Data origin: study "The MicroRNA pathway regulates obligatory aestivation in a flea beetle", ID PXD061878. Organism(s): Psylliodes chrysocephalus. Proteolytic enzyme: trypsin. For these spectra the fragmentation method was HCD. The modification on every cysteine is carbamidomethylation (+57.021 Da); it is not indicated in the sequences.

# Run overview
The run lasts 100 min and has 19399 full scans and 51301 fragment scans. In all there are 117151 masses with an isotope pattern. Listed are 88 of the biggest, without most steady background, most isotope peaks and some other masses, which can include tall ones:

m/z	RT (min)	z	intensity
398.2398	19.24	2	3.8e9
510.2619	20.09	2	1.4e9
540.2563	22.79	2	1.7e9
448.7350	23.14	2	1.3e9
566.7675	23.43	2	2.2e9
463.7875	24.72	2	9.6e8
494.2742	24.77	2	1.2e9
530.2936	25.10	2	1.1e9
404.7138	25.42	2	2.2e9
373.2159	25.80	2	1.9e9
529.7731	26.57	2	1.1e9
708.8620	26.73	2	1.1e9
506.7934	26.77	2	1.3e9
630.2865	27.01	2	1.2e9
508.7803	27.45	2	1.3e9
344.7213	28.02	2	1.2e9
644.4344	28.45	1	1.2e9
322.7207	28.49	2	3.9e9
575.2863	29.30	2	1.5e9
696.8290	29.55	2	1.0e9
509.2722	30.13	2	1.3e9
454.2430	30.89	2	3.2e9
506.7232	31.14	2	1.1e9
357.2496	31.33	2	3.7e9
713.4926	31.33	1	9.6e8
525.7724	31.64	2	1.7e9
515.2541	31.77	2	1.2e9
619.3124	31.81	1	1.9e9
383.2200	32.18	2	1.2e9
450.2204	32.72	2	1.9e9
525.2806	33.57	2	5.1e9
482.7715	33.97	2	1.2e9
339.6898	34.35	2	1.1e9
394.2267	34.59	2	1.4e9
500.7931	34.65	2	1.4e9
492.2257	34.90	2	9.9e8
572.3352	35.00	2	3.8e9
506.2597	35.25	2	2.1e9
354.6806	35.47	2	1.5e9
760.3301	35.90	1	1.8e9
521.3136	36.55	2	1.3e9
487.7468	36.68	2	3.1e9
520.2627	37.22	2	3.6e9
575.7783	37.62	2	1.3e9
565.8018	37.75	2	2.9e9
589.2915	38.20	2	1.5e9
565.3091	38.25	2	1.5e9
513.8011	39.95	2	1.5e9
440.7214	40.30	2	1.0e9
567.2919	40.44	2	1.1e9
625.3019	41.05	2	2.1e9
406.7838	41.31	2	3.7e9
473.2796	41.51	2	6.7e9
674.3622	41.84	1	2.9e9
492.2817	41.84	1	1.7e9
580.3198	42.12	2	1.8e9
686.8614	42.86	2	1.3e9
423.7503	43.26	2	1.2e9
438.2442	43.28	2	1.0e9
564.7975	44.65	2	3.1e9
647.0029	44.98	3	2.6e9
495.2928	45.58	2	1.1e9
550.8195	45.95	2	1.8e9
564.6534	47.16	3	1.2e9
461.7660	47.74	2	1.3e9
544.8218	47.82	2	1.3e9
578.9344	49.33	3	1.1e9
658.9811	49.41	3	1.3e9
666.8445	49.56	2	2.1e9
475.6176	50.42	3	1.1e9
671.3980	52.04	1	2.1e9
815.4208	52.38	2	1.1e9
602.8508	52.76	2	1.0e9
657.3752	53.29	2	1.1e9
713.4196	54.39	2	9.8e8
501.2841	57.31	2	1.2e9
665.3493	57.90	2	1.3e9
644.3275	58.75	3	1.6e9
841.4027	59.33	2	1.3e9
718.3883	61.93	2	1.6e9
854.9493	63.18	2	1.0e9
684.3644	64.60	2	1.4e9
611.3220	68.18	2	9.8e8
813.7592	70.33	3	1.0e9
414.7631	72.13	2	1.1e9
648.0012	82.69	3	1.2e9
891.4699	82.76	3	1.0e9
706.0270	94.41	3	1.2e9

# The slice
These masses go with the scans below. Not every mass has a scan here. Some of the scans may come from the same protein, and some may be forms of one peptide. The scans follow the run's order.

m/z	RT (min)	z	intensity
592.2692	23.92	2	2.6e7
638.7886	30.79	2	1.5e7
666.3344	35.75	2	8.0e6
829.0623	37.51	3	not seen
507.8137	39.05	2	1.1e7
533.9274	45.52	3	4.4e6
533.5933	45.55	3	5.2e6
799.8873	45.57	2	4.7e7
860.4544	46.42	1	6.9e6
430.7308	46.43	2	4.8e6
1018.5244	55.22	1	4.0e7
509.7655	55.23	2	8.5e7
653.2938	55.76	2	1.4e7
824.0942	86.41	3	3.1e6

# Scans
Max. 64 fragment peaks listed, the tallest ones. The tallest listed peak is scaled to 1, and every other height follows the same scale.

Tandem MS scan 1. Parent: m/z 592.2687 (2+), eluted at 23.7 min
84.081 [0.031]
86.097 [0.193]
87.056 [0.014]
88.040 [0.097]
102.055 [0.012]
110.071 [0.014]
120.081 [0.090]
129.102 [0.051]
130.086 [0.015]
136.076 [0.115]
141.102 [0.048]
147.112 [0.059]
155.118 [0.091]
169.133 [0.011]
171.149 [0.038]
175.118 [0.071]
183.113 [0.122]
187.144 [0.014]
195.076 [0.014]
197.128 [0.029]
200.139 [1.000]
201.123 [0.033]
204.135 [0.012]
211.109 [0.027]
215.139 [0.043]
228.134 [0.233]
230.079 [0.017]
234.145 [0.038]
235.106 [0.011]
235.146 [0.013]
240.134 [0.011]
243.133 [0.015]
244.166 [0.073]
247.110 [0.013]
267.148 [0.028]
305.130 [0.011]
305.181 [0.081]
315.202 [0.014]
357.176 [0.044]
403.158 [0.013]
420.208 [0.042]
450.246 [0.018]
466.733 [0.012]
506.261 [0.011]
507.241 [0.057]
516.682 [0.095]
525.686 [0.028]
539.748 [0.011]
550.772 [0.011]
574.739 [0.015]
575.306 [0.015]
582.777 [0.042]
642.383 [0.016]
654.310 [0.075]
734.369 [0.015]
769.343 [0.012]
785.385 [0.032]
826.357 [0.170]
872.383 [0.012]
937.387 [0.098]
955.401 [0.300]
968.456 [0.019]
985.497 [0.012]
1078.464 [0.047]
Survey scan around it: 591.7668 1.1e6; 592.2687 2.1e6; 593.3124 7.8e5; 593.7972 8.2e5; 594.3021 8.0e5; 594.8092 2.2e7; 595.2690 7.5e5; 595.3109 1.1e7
Candidate sequences:
  NIEGDFSDASK picked at isotope +1 (firm)
Protein: Uncharacterized protein (PSYICH_LOCUS10557, A0A9P0D1B3)
Assigned peaks:
immonium K-NH3 84.081
immonium L/I 86.097
a1 87.056
immonium D 88.040
immonium E 102.055
immonium F 120.081
y1-H2O 129.102
y1-NH3 130.086
y1 147.112
a2 200.139
b2-NH3 211.109
IE-CO internal 215.139
b2 228.134
y2 234.145
FS internal 235.106
IE internal 243.133
y3 305.181
b3 357.176
y4 420.208
y5 507.241
y6 654.310
y7 769.343
y8 826.357
y9-H2O 937.387
y9 955.401

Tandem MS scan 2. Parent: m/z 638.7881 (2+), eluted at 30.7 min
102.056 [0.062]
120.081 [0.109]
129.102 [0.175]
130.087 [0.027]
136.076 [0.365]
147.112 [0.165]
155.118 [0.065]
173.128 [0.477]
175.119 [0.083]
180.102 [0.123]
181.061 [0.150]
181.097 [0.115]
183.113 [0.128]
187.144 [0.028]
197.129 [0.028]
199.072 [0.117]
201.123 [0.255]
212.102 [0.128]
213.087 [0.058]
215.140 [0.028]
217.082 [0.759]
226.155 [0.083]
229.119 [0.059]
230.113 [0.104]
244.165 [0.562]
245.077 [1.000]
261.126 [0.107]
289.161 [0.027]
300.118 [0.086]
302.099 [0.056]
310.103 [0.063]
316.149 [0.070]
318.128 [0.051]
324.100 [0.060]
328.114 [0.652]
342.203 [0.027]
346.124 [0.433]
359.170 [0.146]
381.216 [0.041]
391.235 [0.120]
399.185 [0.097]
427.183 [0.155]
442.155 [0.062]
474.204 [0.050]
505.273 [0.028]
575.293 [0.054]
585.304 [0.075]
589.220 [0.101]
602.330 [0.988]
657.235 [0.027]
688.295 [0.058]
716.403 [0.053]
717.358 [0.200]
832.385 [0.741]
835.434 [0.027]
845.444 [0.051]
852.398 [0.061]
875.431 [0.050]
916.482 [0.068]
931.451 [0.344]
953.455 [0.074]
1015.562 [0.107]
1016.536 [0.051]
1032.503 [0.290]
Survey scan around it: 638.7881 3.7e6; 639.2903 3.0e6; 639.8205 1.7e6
Candidate sequences:
  DETVDDPNFPK (firm)
Protein: Uncharacterized protein (PSYICH_LOCUS10557, A0A9P0D1B3)
Assigned peaks:
immonium E 102.056
immonium F 120.081
y1-H2O 129.102
y1-NH3 130.087
y1 147.112
TV-CO internal 173.128
TV-H2O internal 183.113
TV internal 201.123
PN internal 212.102
DP internal 213.087
a2 217.082
y2-H2O 226.155
y2 244.165
b2 245.077
TVD internal 316.149
a3 318.128
b3-H2O 328.114
b3 346.124
PNF internal 359.170
y3 391.235
b4-H2O 427.183
DDPN internal 442.155
y4 505.273
y5-NH3 585.304
y5 602.330
b6-H2O 657.235
y6 717.358
y7 832.385
y8 931.451
y9 1032.503

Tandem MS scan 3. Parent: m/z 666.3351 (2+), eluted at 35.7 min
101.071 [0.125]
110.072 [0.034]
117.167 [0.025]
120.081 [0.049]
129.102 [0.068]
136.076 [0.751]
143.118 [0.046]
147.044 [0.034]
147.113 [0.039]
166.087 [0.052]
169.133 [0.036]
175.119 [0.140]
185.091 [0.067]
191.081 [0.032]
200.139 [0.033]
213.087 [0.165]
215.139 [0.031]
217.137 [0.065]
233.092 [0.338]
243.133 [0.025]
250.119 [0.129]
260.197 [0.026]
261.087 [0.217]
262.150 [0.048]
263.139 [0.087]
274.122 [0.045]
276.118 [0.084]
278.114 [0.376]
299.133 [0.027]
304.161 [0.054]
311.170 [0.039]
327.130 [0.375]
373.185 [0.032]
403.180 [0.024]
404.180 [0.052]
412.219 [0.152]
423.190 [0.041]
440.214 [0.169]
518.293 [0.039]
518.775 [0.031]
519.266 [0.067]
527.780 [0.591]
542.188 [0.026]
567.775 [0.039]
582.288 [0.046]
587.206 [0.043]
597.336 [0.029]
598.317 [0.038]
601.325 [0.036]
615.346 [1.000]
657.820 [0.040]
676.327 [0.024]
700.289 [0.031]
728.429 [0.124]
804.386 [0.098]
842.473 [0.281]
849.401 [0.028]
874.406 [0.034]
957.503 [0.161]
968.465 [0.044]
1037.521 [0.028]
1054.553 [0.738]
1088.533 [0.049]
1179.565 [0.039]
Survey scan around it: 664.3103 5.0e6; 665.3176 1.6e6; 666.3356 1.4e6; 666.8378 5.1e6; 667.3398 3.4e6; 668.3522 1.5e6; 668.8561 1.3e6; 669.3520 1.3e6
Candidate sequences:
  YNPDNLPTLER (firm)
Protein: Eukaryotic translation initiation factor 3 subunit K (PSYICH_LOCUS5714, A0A9P0CS99)
Assigned peaks:
immonium Y 136.076
y1 175.119
PD-CO internal 185.091
PD internal 213.087
TL internal 215.139
LE internal 243.133
a2 250.119
b2-NH3 261.087
b2 278.114
y2 304.161
NPD internal 327.130
PDNL internal 440.214
y4 518.293
y9-H2O^2 518.775
y9-NH3^2 519.266
y9^2 527.780
b5-NH3 587.206
y5-H2O 597.336
y5-NH3 598.317
y5 615.346
precursor-NH3^2 657.820
b6-NH3 700.289
y6 728.429
y7 842.473
y8 957.503
y9-NH3 1037.521
y9 1054.553

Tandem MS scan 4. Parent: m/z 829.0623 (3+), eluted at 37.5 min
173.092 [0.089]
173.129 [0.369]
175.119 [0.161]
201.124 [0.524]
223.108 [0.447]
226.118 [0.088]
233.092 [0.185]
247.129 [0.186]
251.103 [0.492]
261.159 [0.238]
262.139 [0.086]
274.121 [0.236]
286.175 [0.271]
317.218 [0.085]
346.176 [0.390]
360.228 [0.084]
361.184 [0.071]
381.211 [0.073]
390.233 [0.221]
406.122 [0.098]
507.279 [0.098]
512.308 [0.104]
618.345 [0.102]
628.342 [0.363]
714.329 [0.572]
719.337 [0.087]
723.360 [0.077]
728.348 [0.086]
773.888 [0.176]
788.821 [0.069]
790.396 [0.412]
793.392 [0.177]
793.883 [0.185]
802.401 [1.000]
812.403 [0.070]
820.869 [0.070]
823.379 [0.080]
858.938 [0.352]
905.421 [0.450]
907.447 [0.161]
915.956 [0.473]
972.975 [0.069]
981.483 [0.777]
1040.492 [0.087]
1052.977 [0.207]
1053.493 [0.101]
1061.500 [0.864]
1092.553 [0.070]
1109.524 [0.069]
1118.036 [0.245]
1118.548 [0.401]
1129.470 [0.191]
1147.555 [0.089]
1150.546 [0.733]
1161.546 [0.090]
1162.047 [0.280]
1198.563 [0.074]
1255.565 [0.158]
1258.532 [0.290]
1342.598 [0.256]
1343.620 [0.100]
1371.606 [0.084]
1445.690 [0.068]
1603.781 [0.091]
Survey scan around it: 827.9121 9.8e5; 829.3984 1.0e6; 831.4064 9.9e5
Candidate sequences:
  YSLCMNIGTGIQNKN[+0.9840]GDIDKDK (firm)
Protein: Uncharacterized protein (PSYICH_LOCUS10557, A0A9P0D1B3)
Assigned peaks:
SL-CO internal 173.129
SL internal 201.124
a2 223.108
b2-H2O 233.092
b2 251.103
y2 262.139
LC internal 274.121
b3-H2O 346.176
y3 390.233
CMN internal 406.122
y5 618.345
y13^2 723.360
y14^2 773.888
y7 790.396
y15-H2O^2 793.392
y15-NH3^2 793.883
y15^2 802.401
precursor-NH3^3 823.379
y16^2 858.938
y8 905.421
y17-NH3^2 907.447
y17^2 915.956
y18-NH3^2 972.975
y18^2 981.483
y19-NH3^2 1052.977
y19^2 1061.500
y20-NH3^2 1109.524
y20^2 1118.036
y10 1147.555
y21^2 1161.546
y15 1603.781

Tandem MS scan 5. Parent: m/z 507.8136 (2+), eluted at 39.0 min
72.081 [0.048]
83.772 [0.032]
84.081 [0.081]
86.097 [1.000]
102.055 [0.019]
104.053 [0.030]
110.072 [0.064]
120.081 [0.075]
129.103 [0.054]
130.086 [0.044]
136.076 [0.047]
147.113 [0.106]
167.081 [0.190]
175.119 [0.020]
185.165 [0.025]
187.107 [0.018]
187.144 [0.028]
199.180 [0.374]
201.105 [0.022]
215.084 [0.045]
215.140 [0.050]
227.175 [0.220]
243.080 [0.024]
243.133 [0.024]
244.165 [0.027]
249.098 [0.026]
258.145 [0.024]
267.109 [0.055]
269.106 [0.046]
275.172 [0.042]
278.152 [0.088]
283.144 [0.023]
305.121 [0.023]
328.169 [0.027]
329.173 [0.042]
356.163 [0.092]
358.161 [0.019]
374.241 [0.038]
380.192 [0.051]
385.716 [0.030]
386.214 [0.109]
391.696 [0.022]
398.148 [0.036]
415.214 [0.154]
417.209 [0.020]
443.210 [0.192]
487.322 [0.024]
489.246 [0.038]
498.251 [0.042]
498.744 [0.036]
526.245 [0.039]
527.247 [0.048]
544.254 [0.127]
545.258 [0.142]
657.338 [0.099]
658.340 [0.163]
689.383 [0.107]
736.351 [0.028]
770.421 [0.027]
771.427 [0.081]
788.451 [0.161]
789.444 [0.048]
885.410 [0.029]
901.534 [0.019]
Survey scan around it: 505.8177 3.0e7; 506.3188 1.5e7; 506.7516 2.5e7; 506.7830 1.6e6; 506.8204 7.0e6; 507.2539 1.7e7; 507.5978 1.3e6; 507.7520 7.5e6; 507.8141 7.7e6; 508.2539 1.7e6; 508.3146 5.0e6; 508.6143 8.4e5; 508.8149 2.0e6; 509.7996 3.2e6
Candidate sequences:
  LLVSDIVQK (good)
Protein: Serpin domain-containing protein (PSYICH_LOCUS13308, A0A9P0GKX8)
Assigned peaks:
immonium V 72.081
immonium K-NH3 84.081
immonium L/I 86.097
y1-H2O 129.103
y1-NH3 130.086
y1 147.113
VS internal 187.107
a2 199.180
b2 227.175
y4^2 244.165
y2-NH3 258.145
y2 275.172
y3 374.241
y7-NH3^2 386.214
y4 487.322
y6 689.383
y7-NH3 771.427
y7 788.451
y8 901.534

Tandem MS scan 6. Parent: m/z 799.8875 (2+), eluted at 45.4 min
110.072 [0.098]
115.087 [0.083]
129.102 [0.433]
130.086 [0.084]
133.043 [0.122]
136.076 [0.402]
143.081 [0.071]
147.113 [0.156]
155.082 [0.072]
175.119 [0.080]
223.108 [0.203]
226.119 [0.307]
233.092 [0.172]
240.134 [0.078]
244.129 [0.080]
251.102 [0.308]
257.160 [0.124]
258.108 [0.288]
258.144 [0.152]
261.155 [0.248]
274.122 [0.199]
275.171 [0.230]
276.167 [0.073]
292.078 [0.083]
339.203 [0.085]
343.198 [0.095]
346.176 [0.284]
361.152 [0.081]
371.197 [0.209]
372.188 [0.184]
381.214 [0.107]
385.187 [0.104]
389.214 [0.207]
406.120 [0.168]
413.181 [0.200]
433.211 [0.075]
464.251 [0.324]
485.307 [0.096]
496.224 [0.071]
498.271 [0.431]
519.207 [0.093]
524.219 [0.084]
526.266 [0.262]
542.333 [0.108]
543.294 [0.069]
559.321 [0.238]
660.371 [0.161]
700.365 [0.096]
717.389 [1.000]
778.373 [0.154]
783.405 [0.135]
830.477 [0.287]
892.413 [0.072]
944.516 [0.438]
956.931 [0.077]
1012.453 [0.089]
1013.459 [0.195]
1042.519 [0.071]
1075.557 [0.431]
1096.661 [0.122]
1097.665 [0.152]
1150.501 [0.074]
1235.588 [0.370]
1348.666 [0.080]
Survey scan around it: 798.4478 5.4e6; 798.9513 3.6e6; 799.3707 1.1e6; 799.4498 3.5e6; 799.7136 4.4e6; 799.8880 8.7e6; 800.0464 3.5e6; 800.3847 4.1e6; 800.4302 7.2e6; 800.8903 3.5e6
Against scan 4, the neutral mass is about 886.40 Da lighter. The peaks in common include scan 4's b2. Moved by the same mass: that scan's y10 to 261.155 (y2 here), y15 to 717.389 (y7 here).
Candidate sequences:
  YSLCMNIGTGIQNK (firm)
Protein: Uncharacterized protein (PSYICH_LOCUS10557, A0A9P0D1B3)
Assigned peaks:
y1-H2O 129.102
y1-NH3 130.086
immonium C(cam) 133.043
immonium Y 136.076
y1 147.113
a2 223.108
b2-H2O 233.092
y2-NH3 244.129
b2 251.102
y2 261.155
LC internal 274.122
CM internal 292.078
b3-H2O 346.176
SLC internal 361.152
y3-NH3 372.188
y3 389.214
CMN internal 406.120
y9-NH3^2 464.251
a4 496.224
LCMN internal 519.207
b4 524.219
y5 559.321
y6 660.371
y7-NH3 700.365
y7 717.389
y8 830.477
y9 944.516
y10 1075.557
y11 1235.588
y12 1348.666

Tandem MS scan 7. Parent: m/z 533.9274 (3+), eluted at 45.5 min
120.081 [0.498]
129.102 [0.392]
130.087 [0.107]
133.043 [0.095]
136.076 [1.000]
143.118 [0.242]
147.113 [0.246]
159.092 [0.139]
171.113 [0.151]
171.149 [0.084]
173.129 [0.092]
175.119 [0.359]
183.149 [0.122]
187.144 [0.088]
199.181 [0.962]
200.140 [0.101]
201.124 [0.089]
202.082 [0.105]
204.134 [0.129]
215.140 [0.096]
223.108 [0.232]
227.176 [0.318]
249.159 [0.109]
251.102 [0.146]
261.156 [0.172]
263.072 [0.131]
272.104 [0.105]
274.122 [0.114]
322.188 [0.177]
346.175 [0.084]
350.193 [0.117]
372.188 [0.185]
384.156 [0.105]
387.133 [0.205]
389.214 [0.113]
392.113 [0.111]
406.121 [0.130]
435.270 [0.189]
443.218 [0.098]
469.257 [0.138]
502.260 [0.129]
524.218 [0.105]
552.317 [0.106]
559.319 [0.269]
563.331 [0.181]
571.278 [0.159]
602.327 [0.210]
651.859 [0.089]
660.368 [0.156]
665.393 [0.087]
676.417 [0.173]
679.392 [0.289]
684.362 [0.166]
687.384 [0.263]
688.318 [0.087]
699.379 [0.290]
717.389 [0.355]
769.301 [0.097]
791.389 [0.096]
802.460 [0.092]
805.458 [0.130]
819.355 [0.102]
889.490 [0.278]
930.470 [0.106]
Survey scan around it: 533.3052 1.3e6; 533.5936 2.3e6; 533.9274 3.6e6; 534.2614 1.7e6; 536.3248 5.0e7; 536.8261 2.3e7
Candidate sequences:
  YSLCMNIGTGIQNK picked at isotope +1 (firm)
Protein: Uncharacterized protein (PSYICH_LOCUS10557, A0A9P0D1B3)
Assigned peaks:
y1-H2O 129.102
y1-NH3 130.087
immonium C(cam) 133.043
immonium Y 136.076
y1 147.113
a2 223.108
b2 251.102
y2 261.156
b3-H2O 346.175
y7-H2O^2 350.193
y3-NH3 372.188
y3 389.214
CMN internal 406.121
b4 524.218
y5 559.319
y6 660.368
y7-H2O 699.379
y7 717.389
b6 769.301

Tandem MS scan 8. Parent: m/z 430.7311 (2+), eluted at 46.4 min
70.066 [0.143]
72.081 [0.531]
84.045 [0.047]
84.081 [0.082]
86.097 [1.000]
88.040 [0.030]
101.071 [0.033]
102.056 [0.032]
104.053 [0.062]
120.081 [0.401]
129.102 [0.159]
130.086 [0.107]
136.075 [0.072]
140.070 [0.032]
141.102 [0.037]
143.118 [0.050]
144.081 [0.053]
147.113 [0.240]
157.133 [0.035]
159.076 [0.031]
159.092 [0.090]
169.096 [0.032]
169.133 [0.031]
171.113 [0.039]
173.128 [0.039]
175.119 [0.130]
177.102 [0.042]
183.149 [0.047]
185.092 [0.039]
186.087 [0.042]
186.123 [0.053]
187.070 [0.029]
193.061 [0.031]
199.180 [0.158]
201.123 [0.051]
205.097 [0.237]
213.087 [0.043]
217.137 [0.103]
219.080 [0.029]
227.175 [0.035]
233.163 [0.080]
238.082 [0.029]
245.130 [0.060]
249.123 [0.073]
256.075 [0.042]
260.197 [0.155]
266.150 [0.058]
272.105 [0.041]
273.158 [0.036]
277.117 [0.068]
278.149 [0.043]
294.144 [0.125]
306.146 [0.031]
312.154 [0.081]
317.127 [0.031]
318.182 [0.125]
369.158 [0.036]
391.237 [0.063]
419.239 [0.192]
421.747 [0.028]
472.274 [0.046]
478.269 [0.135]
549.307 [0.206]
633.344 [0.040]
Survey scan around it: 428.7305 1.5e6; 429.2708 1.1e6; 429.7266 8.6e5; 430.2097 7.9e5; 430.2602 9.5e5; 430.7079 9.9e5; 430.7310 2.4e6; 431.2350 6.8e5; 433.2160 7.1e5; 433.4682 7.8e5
Candidate sequences:
  [-17.0265]-QTVASMLK (firm)
Protein: Eukaryotic translation initiation factor 3 subunit K (PSYICH_LOCUS5714, A0A9P0CS99)
Assigned peaks:
immonium V 72.081
a1 84.045
immonium K-NH3 84.081
immonium L/I 86.097
immonium Q 101.071
immonium M 104.053
y1-H2O 129.102
y1-NH3 130.086
VA-CO internal 143.118
y1 147.113
AS internal 159.076
VA internal 171.113
TV-CO internal 173.128
a2 185.092
TV internal 201.123
b2 213.087
ML-CO internal 217.137
SM internal 219.080
ML internal 245.130
y2 260.197
y5-H2O^2 266.150
b3-H2O 294.144
b3 312.154
y3 391.237
y4 478.269
y5 549.307

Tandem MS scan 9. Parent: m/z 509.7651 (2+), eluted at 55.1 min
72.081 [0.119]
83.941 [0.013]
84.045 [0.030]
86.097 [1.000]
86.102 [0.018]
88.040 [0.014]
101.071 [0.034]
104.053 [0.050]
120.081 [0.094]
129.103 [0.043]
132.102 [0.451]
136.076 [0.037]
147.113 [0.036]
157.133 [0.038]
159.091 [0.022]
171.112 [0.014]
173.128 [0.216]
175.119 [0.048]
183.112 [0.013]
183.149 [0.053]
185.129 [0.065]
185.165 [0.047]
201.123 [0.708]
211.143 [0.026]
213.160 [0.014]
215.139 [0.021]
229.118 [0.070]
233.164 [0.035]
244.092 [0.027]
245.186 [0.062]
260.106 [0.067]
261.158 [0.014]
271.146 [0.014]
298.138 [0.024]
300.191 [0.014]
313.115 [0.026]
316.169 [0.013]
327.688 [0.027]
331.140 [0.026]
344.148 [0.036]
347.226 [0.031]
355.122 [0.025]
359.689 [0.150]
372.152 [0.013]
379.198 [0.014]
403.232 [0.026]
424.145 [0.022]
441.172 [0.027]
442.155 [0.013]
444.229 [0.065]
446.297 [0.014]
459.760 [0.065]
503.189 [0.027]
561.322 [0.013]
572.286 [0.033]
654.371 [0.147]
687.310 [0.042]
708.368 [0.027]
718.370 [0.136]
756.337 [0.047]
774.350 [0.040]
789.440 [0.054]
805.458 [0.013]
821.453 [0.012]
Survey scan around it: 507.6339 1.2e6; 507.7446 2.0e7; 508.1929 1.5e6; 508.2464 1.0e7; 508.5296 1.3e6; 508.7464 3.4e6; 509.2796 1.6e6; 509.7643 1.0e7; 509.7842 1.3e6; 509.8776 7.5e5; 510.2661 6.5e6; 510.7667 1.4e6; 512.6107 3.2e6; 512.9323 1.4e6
Candidate sequences:
  LAMQQDSLL (firm)
Protein: Uncharacterized protein (PSYICH_LOCUS10557, A0A9P0D1B3)
Assigned peaks:
immonium Q-NH3 84.045
immonium L/I 86.097
immonium D 88.040
immonium Q 101.071
immonium M 104.053
y1 132.102
a2 157.133
SL-CO internal 173.128
SL-H2O internal 183.112
b2 185.129
SL internal 201.123
QD internal 244.092
y2 245.186
MQ internal 260.106
b3 316.169
QQD internal 372.152
b4 444.229
MQQD internal 503.189
b5 572.286
b6 687.310
b7-H2O 756.337
b7 774.350

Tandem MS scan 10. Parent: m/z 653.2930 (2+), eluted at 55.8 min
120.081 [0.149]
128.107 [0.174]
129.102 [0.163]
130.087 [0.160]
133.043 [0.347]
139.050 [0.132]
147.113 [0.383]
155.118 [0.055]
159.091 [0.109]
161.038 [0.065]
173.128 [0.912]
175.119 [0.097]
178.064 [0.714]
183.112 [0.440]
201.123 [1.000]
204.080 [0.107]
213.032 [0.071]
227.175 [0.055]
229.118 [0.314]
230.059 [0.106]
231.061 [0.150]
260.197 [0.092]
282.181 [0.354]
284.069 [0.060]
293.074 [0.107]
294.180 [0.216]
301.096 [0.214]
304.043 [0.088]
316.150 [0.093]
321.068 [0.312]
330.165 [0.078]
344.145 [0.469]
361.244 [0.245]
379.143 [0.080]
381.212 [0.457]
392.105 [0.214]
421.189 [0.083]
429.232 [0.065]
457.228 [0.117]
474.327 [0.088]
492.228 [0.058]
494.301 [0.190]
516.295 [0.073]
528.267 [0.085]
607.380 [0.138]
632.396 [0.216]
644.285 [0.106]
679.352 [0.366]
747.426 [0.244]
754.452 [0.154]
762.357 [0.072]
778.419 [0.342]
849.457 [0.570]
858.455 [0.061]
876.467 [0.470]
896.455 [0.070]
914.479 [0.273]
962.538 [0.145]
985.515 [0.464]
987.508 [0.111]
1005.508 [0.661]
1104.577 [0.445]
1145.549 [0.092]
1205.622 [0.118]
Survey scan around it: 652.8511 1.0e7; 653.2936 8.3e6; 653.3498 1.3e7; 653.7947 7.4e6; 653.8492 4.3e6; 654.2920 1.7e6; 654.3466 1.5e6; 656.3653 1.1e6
Candidate sequences:
  CCACFLLSFK (firm)
Protein: Cellulase (PSYICH_LOCUS12402, A0A9P0CYL9)
Assigned peaks:
immonium F 120.081
y1-H2O 129.102
y1-NH3 130.087
a1 133.043
y1 147.113
a2 293.074
y2 294.180
b2 321.068
ACF internal 379.143
y3 381.212
b3 392.105
CFL internal 421.189
ACFL internal 492.228
y4 494.301
y5 607.380
precursor-H2O^2 644.285
y6 754.452
y7 914.479
y8 985.515
y9 1145.549
Probably mixed in: VTVEEDGTITIK, charge 2, m/z 652.85; its peaks: b2 201.123, y2 260.197, y3 361.244, b4 429.232, y4 474.327, y6 632.396, y7 747.426, y8 876.467, y9 1005.508, y10 1104.577, y11 1205.622

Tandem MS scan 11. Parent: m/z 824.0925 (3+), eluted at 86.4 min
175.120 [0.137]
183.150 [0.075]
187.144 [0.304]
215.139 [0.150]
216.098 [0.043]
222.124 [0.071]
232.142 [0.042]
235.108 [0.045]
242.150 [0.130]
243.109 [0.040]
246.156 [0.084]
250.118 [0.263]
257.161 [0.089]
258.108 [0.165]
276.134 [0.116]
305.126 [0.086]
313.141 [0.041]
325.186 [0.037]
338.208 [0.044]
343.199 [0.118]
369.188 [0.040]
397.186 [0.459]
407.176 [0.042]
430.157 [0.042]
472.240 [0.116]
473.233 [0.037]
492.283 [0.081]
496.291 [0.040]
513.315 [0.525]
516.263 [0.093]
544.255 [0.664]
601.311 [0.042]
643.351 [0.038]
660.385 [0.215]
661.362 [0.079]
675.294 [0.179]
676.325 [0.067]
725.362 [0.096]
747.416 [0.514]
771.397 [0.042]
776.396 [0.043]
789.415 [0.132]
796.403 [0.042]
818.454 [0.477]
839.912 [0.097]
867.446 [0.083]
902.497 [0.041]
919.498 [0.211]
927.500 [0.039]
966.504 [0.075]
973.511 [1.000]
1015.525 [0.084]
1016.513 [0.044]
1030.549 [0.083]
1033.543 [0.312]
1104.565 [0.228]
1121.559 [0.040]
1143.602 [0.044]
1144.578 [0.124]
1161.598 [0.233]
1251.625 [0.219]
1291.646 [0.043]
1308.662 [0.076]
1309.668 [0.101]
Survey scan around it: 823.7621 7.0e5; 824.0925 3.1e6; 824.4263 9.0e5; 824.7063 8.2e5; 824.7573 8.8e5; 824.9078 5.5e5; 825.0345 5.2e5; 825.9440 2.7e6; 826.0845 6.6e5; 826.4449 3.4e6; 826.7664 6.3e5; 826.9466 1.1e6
Candidate sequences:
  TLQEFGLLQMFQNTASFPGIAR picked at isotope +1 (firm)
Protein: Serpin domain-containing protein (PSYICH_LOCUS13308, A0A9P0GKX8)
Assigned peaks:
y1 175.120
a2 187.144
b2 215.139
NT internal 216.098
SF internal 235.108
LQ internal 242.150
QN internal 243.109
y2 246.156
y5^2 257.161
QE internal 258.108
FQ internal 276.134
b3-H2O 325.186
b3 343.199
QMF internal 407.176
b4 472.240
y5-NH3 496.291
y5 513.315
y6-NH3 643.351
y6 660.385
b6 676.325
y7 747.416
b7-H2O 771.397
b7 789.415
y8 818.454
b8 902.497
y9 919.498
y10-H2O 1015.525
y10-NH3 1016.513
b9 1030.549
y10 1033.543
b10-NH3 1144.578
b10 1161.598
b11-NH3 1291.646
b11 1308.662
b11 M+1 1309.668

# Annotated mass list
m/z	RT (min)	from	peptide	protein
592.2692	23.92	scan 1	NIEGDFSDASK picked at isotope +1	Uncharacterized protein (A0A9P0D1B3)
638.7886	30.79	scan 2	DETVDDPNFPK	Uncharacterized protein (A0A9P0D1B3)
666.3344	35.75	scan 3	YNPDNLPTLER	Eukaryotic translation initiation factor 3 subunit K (A0A9P0CS99)
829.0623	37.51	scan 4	YSLCMNIGTGIQNKN[+0.9840]GDIDKDK	Uncharacterized protein (A0A9P0D1B3)
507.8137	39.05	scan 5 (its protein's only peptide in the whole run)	LLVSDIVQK	Serpin domain-containing protein (A0A9P0GKX8) (rests on one peptide)
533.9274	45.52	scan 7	YSLCMNIGTGIQNK picked at isotope +1	Uncharacterized protein (A0A9P0D1B3)
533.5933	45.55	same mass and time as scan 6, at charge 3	YSLCMNIGTGIQNK	Uncharacterized protein (A0A9P0D1B3)
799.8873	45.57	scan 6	YSLCMNIGTGIQNK	Uncharacterized protein (A0A9P0D1B3)
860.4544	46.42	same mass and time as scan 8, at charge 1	[-17.0265]-QTVASMLK	Eukaryotic translation initiation factor 3 subunit K (A0A9P0CS99)
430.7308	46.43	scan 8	[-17.0265]-QTVASMLK	Eukaryotic translation initiation factor 3 subunit K (A0A9P0CS99)
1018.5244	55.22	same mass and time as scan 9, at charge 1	LAMQQDSLL	Uncharacterized protein (A0A9P0D1B3)
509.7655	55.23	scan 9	LAMQQDSLL	Uncharacterized protein (A0A9P0D1B3)
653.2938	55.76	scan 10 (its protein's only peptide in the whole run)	CCACFLLSFK	Cellulase (A0A9P0CYL9) (rests on one peptide)
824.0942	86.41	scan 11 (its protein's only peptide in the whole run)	TLQEFGLLQMFQNTASFPGIAR picked at isotope +1	Serpin domain-containing protein (A0A9P0GKX8) (rests on one peptide)

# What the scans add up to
- Scans 1, 2, 4, 6, 7 and 9: 5 peptides of Uncharacterized protein (PSYICH_LOCUS10557, A0A9P0D1B3). These scans cover residues 50-82, 86-96 and 130-138 of its 138 residues.
- Scans 3 and 8: 2 peptides of Eukaryotic translation initiation factor 3 subunit K (PSYICH_LOCUS5714, A0A9P0CS99). These scans cover residues 7-14 and 19-29 of its 216 residues.
- Scans 5 and 11: 2 peptides of Serpin domain-containing protein (PSYICH_LOCUS13308, A0A9P0GKX8). These scans cover residues 310-331 and 340-348 of its 420 residues.